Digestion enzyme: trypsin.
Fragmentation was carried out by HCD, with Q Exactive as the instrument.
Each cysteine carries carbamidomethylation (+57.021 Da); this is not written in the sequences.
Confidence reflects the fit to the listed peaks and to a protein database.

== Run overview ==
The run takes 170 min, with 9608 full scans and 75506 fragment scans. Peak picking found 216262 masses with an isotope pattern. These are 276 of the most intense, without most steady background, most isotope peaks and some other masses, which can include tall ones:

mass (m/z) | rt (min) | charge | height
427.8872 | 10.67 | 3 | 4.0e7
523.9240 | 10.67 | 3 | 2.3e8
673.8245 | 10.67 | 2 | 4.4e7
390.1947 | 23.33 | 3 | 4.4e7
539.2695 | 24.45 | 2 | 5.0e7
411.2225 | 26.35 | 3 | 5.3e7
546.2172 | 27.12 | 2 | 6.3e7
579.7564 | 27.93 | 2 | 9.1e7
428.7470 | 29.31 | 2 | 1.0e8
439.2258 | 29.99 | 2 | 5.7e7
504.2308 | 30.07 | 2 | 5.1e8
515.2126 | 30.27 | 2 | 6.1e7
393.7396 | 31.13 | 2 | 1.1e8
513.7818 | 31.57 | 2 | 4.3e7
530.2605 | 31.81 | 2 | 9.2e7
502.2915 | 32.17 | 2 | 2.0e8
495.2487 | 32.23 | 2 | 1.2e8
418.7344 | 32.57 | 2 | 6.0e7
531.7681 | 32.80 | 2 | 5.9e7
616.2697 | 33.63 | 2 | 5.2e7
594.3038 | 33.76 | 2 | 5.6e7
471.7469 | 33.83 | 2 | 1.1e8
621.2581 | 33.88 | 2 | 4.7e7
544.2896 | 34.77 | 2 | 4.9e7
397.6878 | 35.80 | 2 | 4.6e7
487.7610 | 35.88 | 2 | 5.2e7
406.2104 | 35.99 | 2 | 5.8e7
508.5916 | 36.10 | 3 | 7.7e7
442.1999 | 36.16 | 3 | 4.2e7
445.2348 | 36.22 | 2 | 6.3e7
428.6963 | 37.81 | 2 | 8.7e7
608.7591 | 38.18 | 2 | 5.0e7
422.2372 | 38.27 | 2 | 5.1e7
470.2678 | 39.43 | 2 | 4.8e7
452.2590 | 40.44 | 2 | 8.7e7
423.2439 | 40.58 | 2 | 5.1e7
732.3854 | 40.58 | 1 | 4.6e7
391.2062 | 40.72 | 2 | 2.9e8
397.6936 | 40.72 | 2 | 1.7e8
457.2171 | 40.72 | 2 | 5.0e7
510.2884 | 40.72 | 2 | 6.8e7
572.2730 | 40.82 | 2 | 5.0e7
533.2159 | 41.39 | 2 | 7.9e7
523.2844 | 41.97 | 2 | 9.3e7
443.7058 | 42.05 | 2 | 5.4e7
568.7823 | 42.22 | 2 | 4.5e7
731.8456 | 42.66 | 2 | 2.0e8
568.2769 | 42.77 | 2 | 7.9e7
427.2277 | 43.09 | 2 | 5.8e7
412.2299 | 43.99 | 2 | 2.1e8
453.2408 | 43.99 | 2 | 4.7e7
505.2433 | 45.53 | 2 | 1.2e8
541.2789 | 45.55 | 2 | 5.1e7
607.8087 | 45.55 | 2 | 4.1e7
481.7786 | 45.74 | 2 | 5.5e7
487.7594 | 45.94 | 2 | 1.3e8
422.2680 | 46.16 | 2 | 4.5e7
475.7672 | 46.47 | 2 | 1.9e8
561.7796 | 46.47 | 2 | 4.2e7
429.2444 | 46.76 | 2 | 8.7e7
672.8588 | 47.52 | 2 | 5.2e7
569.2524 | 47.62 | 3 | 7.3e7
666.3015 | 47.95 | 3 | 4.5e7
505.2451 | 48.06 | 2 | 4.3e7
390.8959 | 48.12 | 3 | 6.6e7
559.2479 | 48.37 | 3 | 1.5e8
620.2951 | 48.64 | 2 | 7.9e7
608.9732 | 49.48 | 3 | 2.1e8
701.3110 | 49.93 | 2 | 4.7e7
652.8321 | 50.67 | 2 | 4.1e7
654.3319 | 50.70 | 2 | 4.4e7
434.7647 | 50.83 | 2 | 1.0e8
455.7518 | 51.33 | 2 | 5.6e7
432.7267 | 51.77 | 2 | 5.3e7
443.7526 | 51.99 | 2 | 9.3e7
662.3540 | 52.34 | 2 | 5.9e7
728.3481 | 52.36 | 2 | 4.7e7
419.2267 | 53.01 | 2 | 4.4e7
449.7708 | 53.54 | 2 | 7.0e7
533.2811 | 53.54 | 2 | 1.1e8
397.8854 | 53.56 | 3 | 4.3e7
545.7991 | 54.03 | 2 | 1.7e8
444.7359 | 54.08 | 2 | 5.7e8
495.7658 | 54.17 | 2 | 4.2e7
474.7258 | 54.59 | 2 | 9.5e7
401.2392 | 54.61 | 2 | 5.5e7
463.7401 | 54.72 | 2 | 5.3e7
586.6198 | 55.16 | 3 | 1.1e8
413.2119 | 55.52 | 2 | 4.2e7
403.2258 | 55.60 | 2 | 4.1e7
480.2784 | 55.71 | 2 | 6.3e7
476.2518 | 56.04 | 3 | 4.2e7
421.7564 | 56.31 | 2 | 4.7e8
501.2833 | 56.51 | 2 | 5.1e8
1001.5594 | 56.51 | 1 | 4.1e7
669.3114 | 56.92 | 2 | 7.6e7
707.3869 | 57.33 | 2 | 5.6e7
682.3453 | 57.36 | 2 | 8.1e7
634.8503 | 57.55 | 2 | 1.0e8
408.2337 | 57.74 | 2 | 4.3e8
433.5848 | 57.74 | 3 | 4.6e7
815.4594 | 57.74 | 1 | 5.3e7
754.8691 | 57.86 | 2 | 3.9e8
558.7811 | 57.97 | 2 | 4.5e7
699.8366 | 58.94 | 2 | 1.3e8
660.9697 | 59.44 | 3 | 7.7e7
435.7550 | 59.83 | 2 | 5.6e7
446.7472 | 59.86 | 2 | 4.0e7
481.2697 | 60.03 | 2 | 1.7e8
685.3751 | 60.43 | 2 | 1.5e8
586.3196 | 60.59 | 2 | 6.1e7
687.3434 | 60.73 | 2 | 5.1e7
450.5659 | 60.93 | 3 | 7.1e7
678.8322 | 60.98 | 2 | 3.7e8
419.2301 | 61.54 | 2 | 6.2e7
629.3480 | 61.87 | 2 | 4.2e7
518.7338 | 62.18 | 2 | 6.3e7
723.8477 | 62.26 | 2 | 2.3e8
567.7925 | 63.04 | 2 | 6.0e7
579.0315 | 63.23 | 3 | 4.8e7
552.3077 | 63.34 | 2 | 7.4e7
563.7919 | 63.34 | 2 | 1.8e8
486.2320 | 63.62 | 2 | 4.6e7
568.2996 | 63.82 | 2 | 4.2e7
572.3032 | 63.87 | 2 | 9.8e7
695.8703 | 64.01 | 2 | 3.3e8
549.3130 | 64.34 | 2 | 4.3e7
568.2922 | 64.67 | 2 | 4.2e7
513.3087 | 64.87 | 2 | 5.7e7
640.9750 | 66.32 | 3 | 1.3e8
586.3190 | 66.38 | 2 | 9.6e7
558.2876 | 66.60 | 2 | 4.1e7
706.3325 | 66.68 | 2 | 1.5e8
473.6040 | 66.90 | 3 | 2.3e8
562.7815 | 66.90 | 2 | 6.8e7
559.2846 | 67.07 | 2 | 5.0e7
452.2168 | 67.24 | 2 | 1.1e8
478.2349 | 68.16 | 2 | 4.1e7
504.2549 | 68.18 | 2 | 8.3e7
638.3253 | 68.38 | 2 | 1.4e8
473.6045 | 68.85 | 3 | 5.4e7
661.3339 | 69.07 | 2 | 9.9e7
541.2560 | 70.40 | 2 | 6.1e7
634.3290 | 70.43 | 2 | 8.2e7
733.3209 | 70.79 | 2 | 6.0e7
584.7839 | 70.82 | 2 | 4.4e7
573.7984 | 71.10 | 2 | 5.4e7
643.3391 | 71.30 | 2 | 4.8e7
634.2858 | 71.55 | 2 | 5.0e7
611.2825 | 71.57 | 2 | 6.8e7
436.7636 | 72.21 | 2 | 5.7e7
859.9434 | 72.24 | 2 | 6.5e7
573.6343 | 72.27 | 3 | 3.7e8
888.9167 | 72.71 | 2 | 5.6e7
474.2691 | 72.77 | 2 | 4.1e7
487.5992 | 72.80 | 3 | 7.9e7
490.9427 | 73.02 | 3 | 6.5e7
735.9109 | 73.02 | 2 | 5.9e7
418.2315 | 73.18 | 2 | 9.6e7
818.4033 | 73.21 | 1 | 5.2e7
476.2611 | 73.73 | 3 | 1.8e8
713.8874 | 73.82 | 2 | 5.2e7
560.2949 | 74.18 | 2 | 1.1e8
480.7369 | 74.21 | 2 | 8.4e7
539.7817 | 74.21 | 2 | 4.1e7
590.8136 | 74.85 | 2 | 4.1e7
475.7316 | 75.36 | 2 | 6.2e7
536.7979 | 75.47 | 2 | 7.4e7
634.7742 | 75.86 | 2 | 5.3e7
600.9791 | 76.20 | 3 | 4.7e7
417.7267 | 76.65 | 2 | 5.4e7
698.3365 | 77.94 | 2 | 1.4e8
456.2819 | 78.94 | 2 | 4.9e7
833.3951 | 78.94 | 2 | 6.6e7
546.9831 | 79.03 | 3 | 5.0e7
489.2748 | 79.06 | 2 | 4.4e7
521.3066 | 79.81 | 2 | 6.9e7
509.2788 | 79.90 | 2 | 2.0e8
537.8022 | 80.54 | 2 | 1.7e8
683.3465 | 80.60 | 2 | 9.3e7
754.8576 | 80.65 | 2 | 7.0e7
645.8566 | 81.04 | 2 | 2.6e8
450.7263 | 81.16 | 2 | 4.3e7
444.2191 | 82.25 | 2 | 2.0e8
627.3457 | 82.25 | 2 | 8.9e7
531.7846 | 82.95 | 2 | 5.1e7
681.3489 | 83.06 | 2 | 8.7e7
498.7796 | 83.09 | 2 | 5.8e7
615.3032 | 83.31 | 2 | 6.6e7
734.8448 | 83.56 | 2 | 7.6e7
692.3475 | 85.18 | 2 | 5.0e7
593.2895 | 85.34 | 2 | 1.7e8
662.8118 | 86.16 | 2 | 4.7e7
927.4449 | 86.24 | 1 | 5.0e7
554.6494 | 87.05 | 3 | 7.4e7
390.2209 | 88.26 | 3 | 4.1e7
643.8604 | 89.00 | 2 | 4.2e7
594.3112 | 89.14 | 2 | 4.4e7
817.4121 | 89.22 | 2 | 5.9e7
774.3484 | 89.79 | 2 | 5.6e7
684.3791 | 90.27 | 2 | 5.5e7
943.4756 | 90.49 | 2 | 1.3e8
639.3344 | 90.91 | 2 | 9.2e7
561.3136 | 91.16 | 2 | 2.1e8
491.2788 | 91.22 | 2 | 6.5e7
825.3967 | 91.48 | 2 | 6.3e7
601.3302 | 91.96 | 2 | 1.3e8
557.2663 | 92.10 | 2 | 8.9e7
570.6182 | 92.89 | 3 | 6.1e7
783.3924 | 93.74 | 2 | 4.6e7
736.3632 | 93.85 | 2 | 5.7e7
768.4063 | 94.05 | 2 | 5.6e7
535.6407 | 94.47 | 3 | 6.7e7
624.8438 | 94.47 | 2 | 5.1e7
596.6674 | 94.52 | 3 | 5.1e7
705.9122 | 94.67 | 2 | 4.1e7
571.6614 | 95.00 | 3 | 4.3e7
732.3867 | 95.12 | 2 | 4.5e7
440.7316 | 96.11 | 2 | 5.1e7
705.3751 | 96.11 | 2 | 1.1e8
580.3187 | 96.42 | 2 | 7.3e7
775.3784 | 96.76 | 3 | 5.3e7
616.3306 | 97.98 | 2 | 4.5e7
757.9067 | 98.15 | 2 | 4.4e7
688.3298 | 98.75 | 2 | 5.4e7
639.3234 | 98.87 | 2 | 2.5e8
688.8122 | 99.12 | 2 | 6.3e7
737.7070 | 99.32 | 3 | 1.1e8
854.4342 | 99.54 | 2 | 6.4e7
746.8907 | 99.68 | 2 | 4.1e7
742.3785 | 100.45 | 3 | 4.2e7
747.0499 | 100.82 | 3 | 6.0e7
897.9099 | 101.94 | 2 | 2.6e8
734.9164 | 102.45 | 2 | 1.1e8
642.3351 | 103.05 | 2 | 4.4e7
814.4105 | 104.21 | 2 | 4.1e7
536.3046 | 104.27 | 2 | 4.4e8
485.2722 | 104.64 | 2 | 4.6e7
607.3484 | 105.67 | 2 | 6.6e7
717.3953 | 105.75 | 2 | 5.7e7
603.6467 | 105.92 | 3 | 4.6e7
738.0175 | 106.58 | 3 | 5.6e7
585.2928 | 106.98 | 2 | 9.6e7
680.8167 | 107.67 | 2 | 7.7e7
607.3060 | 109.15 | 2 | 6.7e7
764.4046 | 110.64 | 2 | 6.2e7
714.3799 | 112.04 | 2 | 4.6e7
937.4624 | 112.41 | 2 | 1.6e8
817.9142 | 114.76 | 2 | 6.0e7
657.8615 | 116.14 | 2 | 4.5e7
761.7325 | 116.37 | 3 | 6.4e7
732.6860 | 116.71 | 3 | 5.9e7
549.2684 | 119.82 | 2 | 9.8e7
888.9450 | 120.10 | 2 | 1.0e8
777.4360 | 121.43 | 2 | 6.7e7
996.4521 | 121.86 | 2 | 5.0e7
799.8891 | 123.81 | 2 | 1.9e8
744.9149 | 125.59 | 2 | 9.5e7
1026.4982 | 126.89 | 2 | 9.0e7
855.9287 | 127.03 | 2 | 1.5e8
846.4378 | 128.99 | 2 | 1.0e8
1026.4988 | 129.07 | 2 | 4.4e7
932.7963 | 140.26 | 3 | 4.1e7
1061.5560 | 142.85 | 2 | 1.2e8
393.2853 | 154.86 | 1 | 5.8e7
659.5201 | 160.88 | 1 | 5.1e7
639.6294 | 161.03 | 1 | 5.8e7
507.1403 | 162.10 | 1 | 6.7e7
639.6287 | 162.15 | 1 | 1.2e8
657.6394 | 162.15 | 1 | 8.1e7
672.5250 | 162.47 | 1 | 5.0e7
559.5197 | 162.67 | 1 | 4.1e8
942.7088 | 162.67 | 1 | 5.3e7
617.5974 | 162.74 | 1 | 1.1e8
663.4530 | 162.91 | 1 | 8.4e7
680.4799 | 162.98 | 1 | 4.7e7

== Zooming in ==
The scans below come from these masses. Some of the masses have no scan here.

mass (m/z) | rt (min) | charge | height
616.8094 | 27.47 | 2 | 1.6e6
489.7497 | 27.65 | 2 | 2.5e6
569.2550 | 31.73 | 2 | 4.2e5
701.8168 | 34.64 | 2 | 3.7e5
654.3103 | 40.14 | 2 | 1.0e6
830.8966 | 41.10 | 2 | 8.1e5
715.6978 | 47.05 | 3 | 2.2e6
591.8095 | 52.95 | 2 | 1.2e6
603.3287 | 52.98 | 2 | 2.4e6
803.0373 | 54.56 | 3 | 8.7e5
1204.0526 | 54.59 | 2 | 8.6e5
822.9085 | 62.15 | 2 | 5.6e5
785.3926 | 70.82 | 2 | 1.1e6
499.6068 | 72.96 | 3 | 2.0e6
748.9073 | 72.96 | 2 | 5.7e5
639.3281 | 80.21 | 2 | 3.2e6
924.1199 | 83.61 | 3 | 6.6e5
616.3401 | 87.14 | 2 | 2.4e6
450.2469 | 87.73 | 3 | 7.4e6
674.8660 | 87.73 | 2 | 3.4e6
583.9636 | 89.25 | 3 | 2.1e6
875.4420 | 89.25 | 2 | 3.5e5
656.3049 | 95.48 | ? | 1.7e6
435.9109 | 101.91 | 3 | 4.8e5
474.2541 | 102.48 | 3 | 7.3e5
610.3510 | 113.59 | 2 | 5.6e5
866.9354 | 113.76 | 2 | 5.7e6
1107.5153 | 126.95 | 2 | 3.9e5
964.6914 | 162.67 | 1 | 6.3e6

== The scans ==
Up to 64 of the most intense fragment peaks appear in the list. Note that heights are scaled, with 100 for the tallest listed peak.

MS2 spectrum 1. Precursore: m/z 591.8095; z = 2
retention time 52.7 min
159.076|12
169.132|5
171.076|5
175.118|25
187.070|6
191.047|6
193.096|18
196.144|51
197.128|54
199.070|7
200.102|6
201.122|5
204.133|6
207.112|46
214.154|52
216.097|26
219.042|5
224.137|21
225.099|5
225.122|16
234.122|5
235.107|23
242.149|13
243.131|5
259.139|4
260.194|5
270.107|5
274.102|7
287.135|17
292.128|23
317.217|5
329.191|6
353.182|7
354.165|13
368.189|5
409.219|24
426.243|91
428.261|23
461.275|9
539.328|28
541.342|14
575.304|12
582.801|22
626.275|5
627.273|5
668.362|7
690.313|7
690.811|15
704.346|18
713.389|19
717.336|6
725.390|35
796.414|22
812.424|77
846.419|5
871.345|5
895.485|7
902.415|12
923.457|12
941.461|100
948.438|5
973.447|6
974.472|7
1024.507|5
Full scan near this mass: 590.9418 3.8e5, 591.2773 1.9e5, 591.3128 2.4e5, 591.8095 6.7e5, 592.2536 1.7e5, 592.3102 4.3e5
Assignments:
175.12  y1
329.19  y3
426.24  y4
539.33  y5
668.36  y6
725.39  y7
812.42  y8
941.46  y9
242.15  b2
409.22  y4-17
923.46  y9-18
224.14  b2-18
225.12  b2-17
353.18  b3-18
354.17  b3-17
626.28  b6-18
214.15  a2
582.80  precursor-18^2
159.08  int(GE-28)
187.07  int(GE)
243.13  int(IE)
274.10  int(ESG)
Interpretation: QIESGEIPGPR
Confidence: near certain
Alternative assignments: -

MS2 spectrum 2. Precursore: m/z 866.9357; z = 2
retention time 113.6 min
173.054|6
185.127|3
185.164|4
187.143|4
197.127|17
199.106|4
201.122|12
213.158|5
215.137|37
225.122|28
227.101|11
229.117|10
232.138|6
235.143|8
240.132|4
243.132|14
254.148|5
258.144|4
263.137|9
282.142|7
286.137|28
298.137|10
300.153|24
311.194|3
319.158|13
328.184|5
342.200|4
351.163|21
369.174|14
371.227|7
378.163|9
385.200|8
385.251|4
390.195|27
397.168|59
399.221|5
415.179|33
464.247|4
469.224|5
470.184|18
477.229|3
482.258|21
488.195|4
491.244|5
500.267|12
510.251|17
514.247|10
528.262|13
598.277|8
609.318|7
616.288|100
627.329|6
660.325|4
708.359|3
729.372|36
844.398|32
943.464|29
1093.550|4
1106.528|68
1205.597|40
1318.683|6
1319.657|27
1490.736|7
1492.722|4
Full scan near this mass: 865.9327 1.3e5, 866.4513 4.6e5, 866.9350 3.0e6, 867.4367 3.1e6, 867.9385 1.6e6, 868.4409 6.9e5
Assignments: none
Interpretation: unknown

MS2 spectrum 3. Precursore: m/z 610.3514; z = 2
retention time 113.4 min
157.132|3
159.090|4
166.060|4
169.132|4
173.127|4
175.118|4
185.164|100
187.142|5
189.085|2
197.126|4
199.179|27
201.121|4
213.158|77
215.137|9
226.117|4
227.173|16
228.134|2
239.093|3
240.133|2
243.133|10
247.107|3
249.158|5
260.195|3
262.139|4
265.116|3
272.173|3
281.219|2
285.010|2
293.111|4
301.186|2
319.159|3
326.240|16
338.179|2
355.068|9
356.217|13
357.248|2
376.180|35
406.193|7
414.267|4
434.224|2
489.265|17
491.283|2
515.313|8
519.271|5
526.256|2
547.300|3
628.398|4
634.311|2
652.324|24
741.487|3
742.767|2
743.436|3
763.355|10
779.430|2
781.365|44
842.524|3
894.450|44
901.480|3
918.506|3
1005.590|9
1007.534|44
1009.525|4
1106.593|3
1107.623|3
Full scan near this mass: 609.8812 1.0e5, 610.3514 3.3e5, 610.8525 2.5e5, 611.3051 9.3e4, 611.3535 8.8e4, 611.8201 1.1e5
Assignments:
262.14  y2
319.16  y3
376.18  y4
489.27  y5
652.32  y6
781.37  y7
894.45  y8
1007.53  y9
1106.59  y10
213.16  b2
326.24  b3
634.31  y6-18
763.36  y7-18
185.16  a2
199.18  int(II-28)
215.14  int(IE-28)
227.17  int(II)
228.13  int(LGG)
243.13  int(IE)
265.12  int(EY-28)
293.11  int(EY)
356.22  int(IIE)
406.19  int(IEY)
Interpretation: LVIIEYLGGDK
Confidence: near certain
Alternative assignments: -

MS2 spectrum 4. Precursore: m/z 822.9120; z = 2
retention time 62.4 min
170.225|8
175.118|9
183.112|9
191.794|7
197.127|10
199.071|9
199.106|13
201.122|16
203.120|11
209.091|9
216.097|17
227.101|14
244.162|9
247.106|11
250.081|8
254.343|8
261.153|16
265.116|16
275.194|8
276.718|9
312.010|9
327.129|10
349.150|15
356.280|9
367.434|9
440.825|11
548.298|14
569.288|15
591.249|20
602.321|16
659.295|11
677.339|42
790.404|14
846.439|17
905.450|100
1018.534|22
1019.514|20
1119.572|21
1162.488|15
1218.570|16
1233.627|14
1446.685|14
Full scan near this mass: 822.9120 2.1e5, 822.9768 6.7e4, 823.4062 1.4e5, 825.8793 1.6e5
Assignments:
548.30  y5
677.34  y6
905.45  y8
1018.53  y9
1119.57  y10
1233.63  y11
227.10  b2
209.09  b2-18
199.11  a2
Interpretation: EPANNTIDIENTSVK
Confidence: very likely
Alternative assignments: -

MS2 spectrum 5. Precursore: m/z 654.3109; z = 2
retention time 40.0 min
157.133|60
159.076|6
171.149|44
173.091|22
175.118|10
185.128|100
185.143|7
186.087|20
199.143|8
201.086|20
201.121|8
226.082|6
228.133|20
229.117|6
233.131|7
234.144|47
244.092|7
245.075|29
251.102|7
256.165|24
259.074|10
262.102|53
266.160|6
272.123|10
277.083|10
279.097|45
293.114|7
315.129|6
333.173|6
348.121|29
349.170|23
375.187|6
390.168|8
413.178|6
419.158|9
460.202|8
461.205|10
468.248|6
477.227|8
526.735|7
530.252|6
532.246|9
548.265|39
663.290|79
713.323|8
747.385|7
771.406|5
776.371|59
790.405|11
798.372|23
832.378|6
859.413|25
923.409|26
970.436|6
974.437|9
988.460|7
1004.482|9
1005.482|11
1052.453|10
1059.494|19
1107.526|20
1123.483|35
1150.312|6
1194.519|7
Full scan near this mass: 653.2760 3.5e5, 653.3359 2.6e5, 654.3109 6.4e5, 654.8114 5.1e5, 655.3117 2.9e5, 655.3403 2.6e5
Assignments:
234.14  y2
349.17  y3
477.23  y4
548.27  y5
663.29  y6
776.37  y7
923.41  y8
1052.45  y9
526.74  y9^2
1123.48  y10
1194.52  y11
185.13  b2
256.17  b3
532.25  b5
460.20  y4-17
530.25  y5-18
859.41  y8-64
988.46  y9-64
1059.49  y10-64
157.13  a2
173.09  int(AE-28)
201.09  int(AE)
201.12  int(ID-28)
229.12  int(ID)
244.09  int(QD)
259.07  int(EM[Oxidation]-18)
272.12  int(AAE)
277.08  int(EM[Oxidation])
315.13  int(DAQ)
348.12  int(AEM[Oxidation])
390.17  int(EM[Oxidation]I)
419.16  int(AAEM[Oxidation])
461.21  int(AEM[Oxidation]I)
Interpretation: LAAEM[Oxidation]IDAQDSK
Confidence: near certain
Alternative assignments: -

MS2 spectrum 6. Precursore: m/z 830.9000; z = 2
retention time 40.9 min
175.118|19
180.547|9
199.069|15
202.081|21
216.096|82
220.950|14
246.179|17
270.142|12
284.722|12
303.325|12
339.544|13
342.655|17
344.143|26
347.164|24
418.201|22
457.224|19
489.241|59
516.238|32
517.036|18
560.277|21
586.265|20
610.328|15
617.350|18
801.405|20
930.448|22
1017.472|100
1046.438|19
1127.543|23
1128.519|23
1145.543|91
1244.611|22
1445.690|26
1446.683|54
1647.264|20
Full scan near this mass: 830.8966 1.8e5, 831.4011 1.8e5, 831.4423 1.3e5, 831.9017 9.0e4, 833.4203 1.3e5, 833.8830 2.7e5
Assignments:
175.12  y1
347.16  y3
418.20  y4
489.24  y5
560.28  y6
801.41  y8
930.45  y9
1145.54  y11
1244.61  y12
1445.69  y14
216.10  b2
516.24  b5
457.22  y9-17^2
1127.54  y11-18
1128.52  y11-17
199.07  b2-17
202.08  int(SN)
Interpretation: SQSNVQSEQLAAAGDR
Confidence: near certain
Alternative assignments: -

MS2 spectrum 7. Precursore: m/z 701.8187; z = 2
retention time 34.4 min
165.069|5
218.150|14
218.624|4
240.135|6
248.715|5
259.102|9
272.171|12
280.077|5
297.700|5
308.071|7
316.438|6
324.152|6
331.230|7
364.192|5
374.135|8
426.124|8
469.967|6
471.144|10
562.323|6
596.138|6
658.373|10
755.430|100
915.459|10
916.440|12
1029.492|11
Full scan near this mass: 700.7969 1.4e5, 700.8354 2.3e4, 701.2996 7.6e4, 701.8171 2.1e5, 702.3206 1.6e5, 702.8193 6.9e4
Assignments:
218.15  y2
331.23  y3
658.37  y6
755.43  y7
915.46  y8
1029.49  y9
259.10  b3
374.14  b4
471.14  b5-17
324.15  int(PPE)
Interpretation: SGNDNCPPETLAK
Confidence: near certain
Alternative assignments: -

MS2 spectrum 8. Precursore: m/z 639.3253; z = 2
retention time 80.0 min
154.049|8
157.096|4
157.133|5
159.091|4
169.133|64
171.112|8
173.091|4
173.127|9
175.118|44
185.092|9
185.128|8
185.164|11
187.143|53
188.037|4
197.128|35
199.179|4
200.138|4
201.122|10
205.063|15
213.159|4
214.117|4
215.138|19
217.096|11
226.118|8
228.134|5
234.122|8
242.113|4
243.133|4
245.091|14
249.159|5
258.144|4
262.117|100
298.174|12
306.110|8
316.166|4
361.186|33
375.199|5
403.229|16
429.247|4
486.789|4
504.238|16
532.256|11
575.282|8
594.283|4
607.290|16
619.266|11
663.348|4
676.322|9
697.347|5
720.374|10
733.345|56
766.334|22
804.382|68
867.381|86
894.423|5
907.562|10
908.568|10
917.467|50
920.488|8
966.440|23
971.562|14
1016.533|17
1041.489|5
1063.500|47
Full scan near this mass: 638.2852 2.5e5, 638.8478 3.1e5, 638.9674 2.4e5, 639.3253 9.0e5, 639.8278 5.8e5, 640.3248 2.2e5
Assignments:
175.12  y1
403.23  y3
575.28  y5
676.32  y6
733.35  y7
804.38  y8
917.47  y9
1016.53  y10
262.12  b2
361.19  b3
245.09  b2-17
234.12  a2
Interpretation: FNVLAGTGDVER
Confidence: near certain
Alternative assignments: -

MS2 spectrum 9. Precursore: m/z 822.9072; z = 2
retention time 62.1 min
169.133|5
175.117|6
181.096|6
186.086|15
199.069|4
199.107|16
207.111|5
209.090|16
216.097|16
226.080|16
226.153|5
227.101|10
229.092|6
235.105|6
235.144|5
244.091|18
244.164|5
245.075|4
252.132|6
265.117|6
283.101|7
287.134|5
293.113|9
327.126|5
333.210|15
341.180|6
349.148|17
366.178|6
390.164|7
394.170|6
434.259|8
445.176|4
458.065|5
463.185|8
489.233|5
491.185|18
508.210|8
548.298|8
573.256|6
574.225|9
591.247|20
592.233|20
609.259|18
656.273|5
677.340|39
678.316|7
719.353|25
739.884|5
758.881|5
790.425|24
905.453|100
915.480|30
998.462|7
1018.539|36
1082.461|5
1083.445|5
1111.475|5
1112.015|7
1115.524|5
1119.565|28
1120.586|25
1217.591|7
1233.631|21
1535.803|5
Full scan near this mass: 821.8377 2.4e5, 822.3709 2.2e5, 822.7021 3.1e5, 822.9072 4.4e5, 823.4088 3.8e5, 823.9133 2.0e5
Same precursor as scan 4 and at about the same time. The peaks in common include scan 4's b2, y5, y6, y8, y9, y10 and y11.
Assignments:
333.21  y3
434.26  y4
548.30  y5
677.34  y6
790.43  y7
905.45  y8
1018.54  y9
1119.57  y10
1233.63  y11
227.10  b2
209.09  b2-18
394.17  b4-18
508.21  b5-18
609.26  b6-18
199.11  a2
186.09  int(AN)
216.10  int(NT)
226.08  int(EN-18)
229.09  int(NN)
244.09  int(EN)
Interpretation: EPANNTIDIENTSVK
Confidence: near certain
Alternative assignments: -

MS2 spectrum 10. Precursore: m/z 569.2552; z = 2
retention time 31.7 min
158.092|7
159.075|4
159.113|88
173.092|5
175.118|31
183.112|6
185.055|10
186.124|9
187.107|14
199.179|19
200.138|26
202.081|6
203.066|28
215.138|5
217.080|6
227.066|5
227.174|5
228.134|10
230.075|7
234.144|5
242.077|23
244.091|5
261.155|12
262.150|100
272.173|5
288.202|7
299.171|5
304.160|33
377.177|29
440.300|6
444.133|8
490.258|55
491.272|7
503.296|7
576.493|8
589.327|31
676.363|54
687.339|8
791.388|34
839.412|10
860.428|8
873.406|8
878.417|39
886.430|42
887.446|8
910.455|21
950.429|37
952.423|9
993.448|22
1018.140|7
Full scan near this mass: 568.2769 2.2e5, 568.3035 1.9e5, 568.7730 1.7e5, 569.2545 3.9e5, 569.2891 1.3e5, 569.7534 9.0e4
Assignments:
175.12  y1
262.15  y2
377.18  y3
490.26  y4
589.33  y5
676.36  y6
791.39  y7
878.42  y8
993.45  y9
158.09  y1-17
242.08  b3-18
444.13  b5-18
159.11  int(SV-28)
185.06  int(SD-18)
187.11  int(SV)
203.07  int(SD)
Interpretation: GSDSDSVIDSR
Confidence: near certain
Alternative assignments: -

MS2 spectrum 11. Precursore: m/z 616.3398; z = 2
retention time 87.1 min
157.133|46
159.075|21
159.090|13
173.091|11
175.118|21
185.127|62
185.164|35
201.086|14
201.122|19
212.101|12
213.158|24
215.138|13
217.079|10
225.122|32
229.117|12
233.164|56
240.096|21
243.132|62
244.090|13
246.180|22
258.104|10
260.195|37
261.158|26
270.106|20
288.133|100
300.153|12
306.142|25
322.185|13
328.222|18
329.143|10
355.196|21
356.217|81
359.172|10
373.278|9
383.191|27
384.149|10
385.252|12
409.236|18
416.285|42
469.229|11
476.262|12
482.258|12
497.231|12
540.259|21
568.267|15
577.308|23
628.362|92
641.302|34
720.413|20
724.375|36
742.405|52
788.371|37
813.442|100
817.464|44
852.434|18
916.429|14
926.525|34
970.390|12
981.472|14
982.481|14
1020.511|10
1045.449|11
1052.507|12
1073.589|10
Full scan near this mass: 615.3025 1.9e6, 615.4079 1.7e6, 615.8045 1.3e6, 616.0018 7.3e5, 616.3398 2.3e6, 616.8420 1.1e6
Assignments:
246.18  y2
416.29  y4
628.36  y6
742.41  y7
813.44  y8
926.53  y9
1073.59  y10
159.08  b2
306.14  b3
288.13  b3-18
270.11  int(PDG)
383.19  int(PDGI)
384.15  int(NPDG)
482.26  int(PDGIV)
Interpretation: GTFLANPDGIVK
Confidence: very likely
Alternative assignments: -

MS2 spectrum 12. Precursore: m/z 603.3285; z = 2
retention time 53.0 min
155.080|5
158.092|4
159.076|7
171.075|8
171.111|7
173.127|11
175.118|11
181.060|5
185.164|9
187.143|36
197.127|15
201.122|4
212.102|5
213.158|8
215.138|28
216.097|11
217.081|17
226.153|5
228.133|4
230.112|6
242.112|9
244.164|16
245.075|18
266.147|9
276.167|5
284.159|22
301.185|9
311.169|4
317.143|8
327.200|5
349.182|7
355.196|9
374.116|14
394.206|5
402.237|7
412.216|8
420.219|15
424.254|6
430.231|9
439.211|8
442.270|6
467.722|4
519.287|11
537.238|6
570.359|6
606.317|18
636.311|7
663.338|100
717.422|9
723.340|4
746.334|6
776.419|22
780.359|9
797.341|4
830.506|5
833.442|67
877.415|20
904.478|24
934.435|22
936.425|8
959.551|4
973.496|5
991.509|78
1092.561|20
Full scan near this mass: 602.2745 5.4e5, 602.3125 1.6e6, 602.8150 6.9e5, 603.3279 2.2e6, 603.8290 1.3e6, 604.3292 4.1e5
Assignments:
175.12  y1
349.18  y3
420.22  y4
519.29  y5
606.32  y6
663.34  y7
776.42  y8
833.44  y9
904.48  y10
991.51  y11
1092.56  y12
215.14  b2
430.23  b5
158.09  y1-17
973.50  y11-18
197.13  b2-18
284.16  b3-18
355.20  b4-18
412.22  b5-18
187.14  a2
159.08  int(SA)
171.11  int(GL)
216.10  int(SAG)
228.13  int(GLG)
317.14  int(TSAG)
Interpretation: ITSAGLGSVASSR
Confidence: near certain
Alternative assignments: -

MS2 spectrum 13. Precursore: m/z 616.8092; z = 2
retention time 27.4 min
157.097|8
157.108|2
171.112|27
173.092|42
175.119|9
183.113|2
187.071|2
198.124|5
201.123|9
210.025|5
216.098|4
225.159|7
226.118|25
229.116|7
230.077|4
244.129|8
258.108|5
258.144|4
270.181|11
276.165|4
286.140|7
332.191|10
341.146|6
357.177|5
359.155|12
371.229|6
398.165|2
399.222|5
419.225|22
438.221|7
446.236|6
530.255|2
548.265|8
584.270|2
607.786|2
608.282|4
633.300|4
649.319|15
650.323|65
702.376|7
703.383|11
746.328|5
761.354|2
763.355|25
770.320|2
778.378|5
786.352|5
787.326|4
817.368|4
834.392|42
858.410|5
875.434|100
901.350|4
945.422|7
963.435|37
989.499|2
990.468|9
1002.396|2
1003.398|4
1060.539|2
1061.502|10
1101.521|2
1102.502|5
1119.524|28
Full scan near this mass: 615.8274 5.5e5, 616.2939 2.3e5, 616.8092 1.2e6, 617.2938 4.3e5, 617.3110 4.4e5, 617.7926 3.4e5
Assignments:
332.19  y3
419.23  y4
548.27  y5
649.32  y6
763.36  y7
834.39  y8
963.44  y9
1119.52  y11
171.11  b2
270.18  b3
399.22  b4
258.14  y2-17
530.26  y5-18
746.33  y7-17
817.37  y8-17
945.42  y9-18
1101.52  y11-18
1102.50  y11-17
371.23  a4
286.14  int(GVE)
357.18  int(GVEA)
Interpretation: IGVEANTESGQK
Confidence: near certain
Alternative assignments: -

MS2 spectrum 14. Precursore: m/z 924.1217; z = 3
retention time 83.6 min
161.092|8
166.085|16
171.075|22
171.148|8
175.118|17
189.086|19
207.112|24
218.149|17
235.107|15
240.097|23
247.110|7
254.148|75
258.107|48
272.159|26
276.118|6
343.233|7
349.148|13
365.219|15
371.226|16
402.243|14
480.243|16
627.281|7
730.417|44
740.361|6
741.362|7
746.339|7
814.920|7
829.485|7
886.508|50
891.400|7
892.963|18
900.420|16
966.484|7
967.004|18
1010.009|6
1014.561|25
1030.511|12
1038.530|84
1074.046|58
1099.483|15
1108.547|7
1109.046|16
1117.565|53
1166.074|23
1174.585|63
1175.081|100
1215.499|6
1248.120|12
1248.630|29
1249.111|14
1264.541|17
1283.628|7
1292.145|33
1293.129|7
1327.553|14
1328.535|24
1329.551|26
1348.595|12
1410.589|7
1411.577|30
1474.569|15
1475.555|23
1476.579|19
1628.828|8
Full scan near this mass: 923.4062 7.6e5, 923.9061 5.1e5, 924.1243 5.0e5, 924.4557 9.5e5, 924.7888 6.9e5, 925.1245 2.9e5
Assignments:
175.12  y1
402.24  y3
730.42  y6
829.49  y7
886.51  y8
1014.56  y9
1628.83  y16
814.92  y16^2
892.96  y17^2
1010.01  y19^2
1038.53  y20^2
1074.05  y21^2
1117.57  y22^2
1174.59  y23^2
1248.12  y24^2
189.09  b2
276.12  b3
1108.55  y22-18^2
1109.05  y22-17^2
1166.07  y23-17^2
171.08  b2-18
258.11  b3-18
161.09  a2
207.11  int(SF-28)
235.11  int(SF)
349.15  int(SFN)
1175.08  y23^2+i
1248.63  y24^2+i
Interpretation: STSFNSAGSFRPQSGSSAQGVSQINLR
Confidence: near certain
Alternative assignments: -

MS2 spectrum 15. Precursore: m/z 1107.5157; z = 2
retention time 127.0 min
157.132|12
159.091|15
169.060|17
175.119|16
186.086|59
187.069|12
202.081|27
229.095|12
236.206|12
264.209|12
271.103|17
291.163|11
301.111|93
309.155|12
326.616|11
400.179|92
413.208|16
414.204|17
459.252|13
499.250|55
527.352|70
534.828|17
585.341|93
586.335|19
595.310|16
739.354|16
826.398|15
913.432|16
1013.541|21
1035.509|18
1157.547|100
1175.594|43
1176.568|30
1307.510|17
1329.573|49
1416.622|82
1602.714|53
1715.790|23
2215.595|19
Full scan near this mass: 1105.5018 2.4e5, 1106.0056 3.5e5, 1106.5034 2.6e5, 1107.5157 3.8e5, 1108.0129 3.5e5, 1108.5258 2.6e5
Assignments:
739.35  y6
826.40  y7
913.43  y8
1157.55  y10
1329.57  y12
1416.62  y13
1602.71  y14
1715.79  y15
186.09  b2
301.11  b3
400.18  b4
499.25  b5
169.06  b2-17
595.31  b6-17
187.07  int(AD)
159.09  imm. W
Interpretation: NADVVLWSGDPFSSYTQAEK
Confidence: near certain
Alternative assignments: -

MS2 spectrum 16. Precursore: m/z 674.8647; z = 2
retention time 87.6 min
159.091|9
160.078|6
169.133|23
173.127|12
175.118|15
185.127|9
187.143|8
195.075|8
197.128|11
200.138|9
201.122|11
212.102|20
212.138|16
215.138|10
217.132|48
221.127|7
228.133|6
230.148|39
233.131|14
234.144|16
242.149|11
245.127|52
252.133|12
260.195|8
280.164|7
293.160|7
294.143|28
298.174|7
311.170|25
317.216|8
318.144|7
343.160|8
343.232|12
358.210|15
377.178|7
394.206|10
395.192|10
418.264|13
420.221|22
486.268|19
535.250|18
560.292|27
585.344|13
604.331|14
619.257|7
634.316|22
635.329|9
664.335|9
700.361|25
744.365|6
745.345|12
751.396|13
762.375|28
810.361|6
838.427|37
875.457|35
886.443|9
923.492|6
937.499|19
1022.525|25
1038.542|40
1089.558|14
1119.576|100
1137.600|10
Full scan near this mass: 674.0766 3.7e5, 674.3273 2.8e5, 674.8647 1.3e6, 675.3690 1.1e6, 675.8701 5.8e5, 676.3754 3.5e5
Assignments:
260.20  y2
317.22  y3
418.26  y4
604.33  y6
751.40  y7
838.43  y8
937.50  y9
1038.54  y10
1137.60  y11
212.10  b2
311.17  b3
195.08  b2-17
293.16  b3-18
294.14  b3-17
394.21  b4-18
395.19  b4-17
280.16  int(PVT-18)
298.17  int(PVT)
Interpretation: NPVTVSFGETGLK
Confidence: very likely
Alternative assignments: -

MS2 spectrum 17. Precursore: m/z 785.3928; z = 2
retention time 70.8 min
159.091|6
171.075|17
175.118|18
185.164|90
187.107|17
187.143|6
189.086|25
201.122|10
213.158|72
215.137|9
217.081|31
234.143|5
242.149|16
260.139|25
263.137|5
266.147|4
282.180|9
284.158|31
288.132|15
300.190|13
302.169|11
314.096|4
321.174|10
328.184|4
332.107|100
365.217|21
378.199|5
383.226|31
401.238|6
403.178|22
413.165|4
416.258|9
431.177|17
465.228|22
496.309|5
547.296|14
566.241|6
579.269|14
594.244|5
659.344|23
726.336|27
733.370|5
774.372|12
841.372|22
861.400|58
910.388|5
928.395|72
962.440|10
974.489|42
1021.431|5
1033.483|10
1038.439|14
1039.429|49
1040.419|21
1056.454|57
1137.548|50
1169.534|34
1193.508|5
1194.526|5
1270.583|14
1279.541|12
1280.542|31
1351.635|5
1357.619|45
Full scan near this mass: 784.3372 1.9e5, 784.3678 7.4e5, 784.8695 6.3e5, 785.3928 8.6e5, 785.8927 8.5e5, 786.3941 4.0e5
Assignments:
234.14  y2
321.17  y3
378.20  y4
465.23  y5
579.27  y6
726.34  y7
841.37  y8
928.40  y9
1056.45  y10
1169.53  y11
1270.58  y12
1357.62  y13
213.16  b2
300.19  b3
401.24  b4
910.39  y9-18
1038.44  y10-18
1039.43  y10-17
282.18  b3-18
383.23  b4-18
496.31  b5-18
185.16  a2
171.08  int(ST-18)
187.14  int(TI-28)
189.09  int(ST)
201.12  int(LS)
215.14  int(TI)
242.15  int(IQ)
284.16  int(LST-18)
302.17  int(LST)
Interpretation: VLSTIQSDFNSGSSK
Confidence: near certain
Alternative assignments: -
Looks chimeric with: SEDVYISDNELQR, 2+, precursor 784.37. Ions: y1 175.12, b2 217.08, b3 332.11, y3 416.26, b4 431.18, y5 659.34, y6 774.37, y7 861.40, y8 974.49, y9 1137.55, y11 1351.64

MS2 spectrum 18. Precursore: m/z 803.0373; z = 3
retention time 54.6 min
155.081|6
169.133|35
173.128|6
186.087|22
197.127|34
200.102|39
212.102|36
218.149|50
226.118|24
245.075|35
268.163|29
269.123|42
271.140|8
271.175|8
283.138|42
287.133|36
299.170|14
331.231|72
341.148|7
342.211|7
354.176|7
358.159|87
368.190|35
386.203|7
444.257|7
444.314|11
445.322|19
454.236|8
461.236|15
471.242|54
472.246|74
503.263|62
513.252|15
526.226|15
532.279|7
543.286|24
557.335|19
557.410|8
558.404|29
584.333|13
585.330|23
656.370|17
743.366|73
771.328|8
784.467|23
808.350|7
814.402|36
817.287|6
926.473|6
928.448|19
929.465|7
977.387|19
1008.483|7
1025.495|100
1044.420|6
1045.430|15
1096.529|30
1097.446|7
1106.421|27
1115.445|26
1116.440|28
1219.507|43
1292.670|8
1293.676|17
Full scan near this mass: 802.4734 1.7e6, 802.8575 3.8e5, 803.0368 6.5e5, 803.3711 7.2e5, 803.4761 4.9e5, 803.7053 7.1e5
Assignments:
218.15  y2
461.24  y5
743.37  y8
814.40  y9
928.45  y10
1025.50  y11
513.25  y11^2
1096.53  y12
1292.67  y14
200.10  b3
299.17  b4
1044.42  b11
1115.45  b12
1008.48  y11-17
1097.45  b12-18
271.18  a4
226.12  int(GAP)
268.16  int(APV)
283.14  int(APN)
354.18  int(APNA)
526.23  int(PNAAGD)
1116.44  b12+i
Interpretation: GAAVADDEEEGAPVAPNAPNAAGDAK
Confidence: very likely
Alternative assignments: -

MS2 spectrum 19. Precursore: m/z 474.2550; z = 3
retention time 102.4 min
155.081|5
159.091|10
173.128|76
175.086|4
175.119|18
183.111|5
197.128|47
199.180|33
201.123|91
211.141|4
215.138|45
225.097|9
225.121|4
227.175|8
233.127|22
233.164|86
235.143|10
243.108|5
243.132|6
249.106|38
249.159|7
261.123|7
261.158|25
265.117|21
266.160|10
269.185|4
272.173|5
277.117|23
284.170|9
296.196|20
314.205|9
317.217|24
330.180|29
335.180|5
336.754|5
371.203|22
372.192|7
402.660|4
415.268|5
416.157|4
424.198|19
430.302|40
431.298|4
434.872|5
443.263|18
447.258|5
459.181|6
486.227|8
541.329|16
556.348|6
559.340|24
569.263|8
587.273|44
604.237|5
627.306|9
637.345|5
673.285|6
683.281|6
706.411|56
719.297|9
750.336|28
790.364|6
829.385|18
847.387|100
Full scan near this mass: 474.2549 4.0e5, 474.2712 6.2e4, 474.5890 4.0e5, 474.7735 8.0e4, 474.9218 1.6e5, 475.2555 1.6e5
Assignments:
284.17  y2
371.20  y3
486.23  y4
587.27  y5
750.34  y6
847.39  y7
424.20  y7^2
261.16  b2
266.16  y2-18
569.26  y5-18
829.39  y7-18
330.18  b3-18
443.26  b4-18
556.35  b5-18
233.16  a2
296.20  int(LSL-18)
314.21  int(LSL)
Interpretation: FLSLLPYTDSHK
Confidence: near certain
Alternative assignments: -

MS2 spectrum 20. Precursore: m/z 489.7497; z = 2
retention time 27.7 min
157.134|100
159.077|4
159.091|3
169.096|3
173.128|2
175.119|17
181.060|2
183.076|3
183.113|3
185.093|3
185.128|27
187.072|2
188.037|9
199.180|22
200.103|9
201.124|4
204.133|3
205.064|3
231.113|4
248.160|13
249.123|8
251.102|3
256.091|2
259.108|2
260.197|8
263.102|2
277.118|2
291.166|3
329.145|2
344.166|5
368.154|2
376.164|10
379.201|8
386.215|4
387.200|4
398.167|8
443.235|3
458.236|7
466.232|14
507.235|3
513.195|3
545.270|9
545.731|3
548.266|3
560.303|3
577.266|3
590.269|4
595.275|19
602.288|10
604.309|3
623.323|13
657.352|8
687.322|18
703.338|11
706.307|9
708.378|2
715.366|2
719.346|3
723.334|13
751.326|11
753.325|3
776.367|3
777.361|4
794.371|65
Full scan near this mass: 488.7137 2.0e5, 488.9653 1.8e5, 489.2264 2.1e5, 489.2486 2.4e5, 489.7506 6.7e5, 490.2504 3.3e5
Assignments:
248.16  y2
379.20  y3
466.23  y4
595.28  y5
723.33  y6
794.37  y7
185.13  b2
577.27  y5-18
706.31  y6-17
776.37  y7-18
157.13  a2
200.10  int(AQ)
329.15  int(AQE)
Interpretation: AIAQESMTK
Confidence: very likely
Alternative assignments: -

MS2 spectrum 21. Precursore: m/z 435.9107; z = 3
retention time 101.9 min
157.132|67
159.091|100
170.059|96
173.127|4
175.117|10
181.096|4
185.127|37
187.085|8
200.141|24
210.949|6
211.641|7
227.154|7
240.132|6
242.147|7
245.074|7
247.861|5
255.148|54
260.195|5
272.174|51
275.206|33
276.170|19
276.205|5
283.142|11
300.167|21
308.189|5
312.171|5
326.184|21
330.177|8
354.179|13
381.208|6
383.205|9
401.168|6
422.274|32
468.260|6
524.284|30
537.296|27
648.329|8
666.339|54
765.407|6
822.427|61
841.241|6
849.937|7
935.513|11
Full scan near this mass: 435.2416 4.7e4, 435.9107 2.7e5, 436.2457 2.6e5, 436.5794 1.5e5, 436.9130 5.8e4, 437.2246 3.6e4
Assignments:
275.21  y2
422.27  y3
211.64  y3^2
537.30  y4
666.34  y5
765.41  y6
383.21  y6^2
822.43  y7
935.51  y8
468.26  y8^2
300.17  b2
648.33  y5-18
272.17  a2
157.13  int(LA-28)
185.13  int(LA)
242.15  int(ALG)
245.07  int(ED)
276.17  int(FK)
159.09  imm. W
Interpretation: WLALGVEDFKK
Confidence: near certain
Alternative assignments: -

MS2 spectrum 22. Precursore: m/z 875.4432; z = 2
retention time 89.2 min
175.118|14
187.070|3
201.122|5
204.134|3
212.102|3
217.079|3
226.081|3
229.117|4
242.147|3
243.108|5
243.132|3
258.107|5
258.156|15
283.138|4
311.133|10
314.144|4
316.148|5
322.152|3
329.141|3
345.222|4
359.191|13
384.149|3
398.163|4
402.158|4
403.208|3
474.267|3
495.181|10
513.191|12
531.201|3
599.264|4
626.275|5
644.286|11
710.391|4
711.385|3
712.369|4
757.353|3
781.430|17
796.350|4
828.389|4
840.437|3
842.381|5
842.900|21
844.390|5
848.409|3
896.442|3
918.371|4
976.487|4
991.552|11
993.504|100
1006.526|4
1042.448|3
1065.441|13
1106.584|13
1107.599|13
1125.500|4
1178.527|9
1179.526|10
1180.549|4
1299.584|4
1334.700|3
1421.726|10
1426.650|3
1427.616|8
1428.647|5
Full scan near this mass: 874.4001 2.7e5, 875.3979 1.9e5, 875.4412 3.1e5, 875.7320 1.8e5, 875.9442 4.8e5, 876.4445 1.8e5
Assignments:
175.12  y1
345.22  y3
474.27  y4
710.39  y6
781.43  y7
896.44  y8
993.50  y9
1106.58  y10
1334.70  y12
1421.73  y13
187.07  b2
258.11  b3
329.14  b4
531.20  b6
644.29  b7
976.49  y9-17
311.13  b4-18
398.16  b5-18
513.19  b6-18
626.28  b7-18
201.12  int(DL-28)
229.12  int(DL)
316.15  int(SDL)
Interpretation: EGAASDLIPDAHVEGLR
Confidence: near certain
Alternative assignments: -

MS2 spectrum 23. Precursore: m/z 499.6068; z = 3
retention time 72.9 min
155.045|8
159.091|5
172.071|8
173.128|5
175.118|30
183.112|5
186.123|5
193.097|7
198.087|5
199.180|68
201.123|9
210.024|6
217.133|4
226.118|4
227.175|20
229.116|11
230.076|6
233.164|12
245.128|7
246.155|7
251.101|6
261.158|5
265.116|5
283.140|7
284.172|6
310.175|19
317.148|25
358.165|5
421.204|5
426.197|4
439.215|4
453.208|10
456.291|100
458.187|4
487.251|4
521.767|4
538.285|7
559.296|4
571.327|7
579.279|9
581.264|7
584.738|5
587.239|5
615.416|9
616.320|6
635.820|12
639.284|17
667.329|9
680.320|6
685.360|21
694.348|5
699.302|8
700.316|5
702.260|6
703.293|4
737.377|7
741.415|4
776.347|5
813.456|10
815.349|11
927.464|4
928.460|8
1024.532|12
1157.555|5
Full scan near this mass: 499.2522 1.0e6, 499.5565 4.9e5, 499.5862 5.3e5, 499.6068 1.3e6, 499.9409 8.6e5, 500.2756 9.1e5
Assignments:
175.12  y1
246.16  y2
456.29  y4
685.36  y6
813.46  y7
521.77  y9^2
1157.56  y10
579.28  y10^2
635.82  y11^2
227.18  b2
667.33  b6-17
199.18  a2
201.12  int(ID-28)
229.12  int(ID)
230.08  int(DN)
458.19  int(IDND)
Interpretation: LLIDNDKNDPLAR
Confidence: near certain
Alternative assignments: -

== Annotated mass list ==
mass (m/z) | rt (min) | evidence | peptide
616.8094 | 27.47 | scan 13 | IGVEANTESGQK
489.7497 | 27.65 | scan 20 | AIAQESMTK
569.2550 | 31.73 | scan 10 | GSDSDSVIDSR
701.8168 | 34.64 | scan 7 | SGNDNCPPETLAK
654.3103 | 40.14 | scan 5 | LAAEM[Oxidation]IDAQDSK
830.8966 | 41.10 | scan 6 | SQSNVQSEQLAAAGDR
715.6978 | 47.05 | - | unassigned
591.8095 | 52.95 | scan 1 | QIESGEIPGPR
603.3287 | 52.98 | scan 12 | ITSAGLGSVASSR
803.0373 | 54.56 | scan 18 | GAAVADDEEEGAPVAPNAPNAAGDAK
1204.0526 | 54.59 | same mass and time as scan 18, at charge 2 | GAAVADDEEEGAPVAPNAPNAAGDAK
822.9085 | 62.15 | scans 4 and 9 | EPANNTIDIENTSVK
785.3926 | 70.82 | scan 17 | VLSTIQSDFNSGSSK
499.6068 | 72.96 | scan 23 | LLIDNDKNDPLAR
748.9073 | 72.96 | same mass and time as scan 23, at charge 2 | LLIDNDKNDPLAR
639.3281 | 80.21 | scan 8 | FNVLAGTGDVER
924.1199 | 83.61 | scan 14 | STSFNSAGSFRPQSGSSAQGVSQINLR
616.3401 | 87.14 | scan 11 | GTFLANPDGIVK
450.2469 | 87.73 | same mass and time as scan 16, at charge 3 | NPVTVSFGETGLK
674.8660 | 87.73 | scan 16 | NPVTVSFGETGLK
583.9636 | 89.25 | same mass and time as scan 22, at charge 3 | EGAASDLIPDAHVEGLR
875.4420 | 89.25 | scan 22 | EGAASDLIPDAHVEGLR
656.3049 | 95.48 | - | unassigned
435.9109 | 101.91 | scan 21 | WLALGVEDFKK
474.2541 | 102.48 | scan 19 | FLSLLPYTDSHK
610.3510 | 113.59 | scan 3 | LVIIEYLGGDK
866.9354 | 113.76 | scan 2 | unassigned
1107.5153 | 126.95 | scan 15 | NADVVLWSGDPFSSYTQAEK
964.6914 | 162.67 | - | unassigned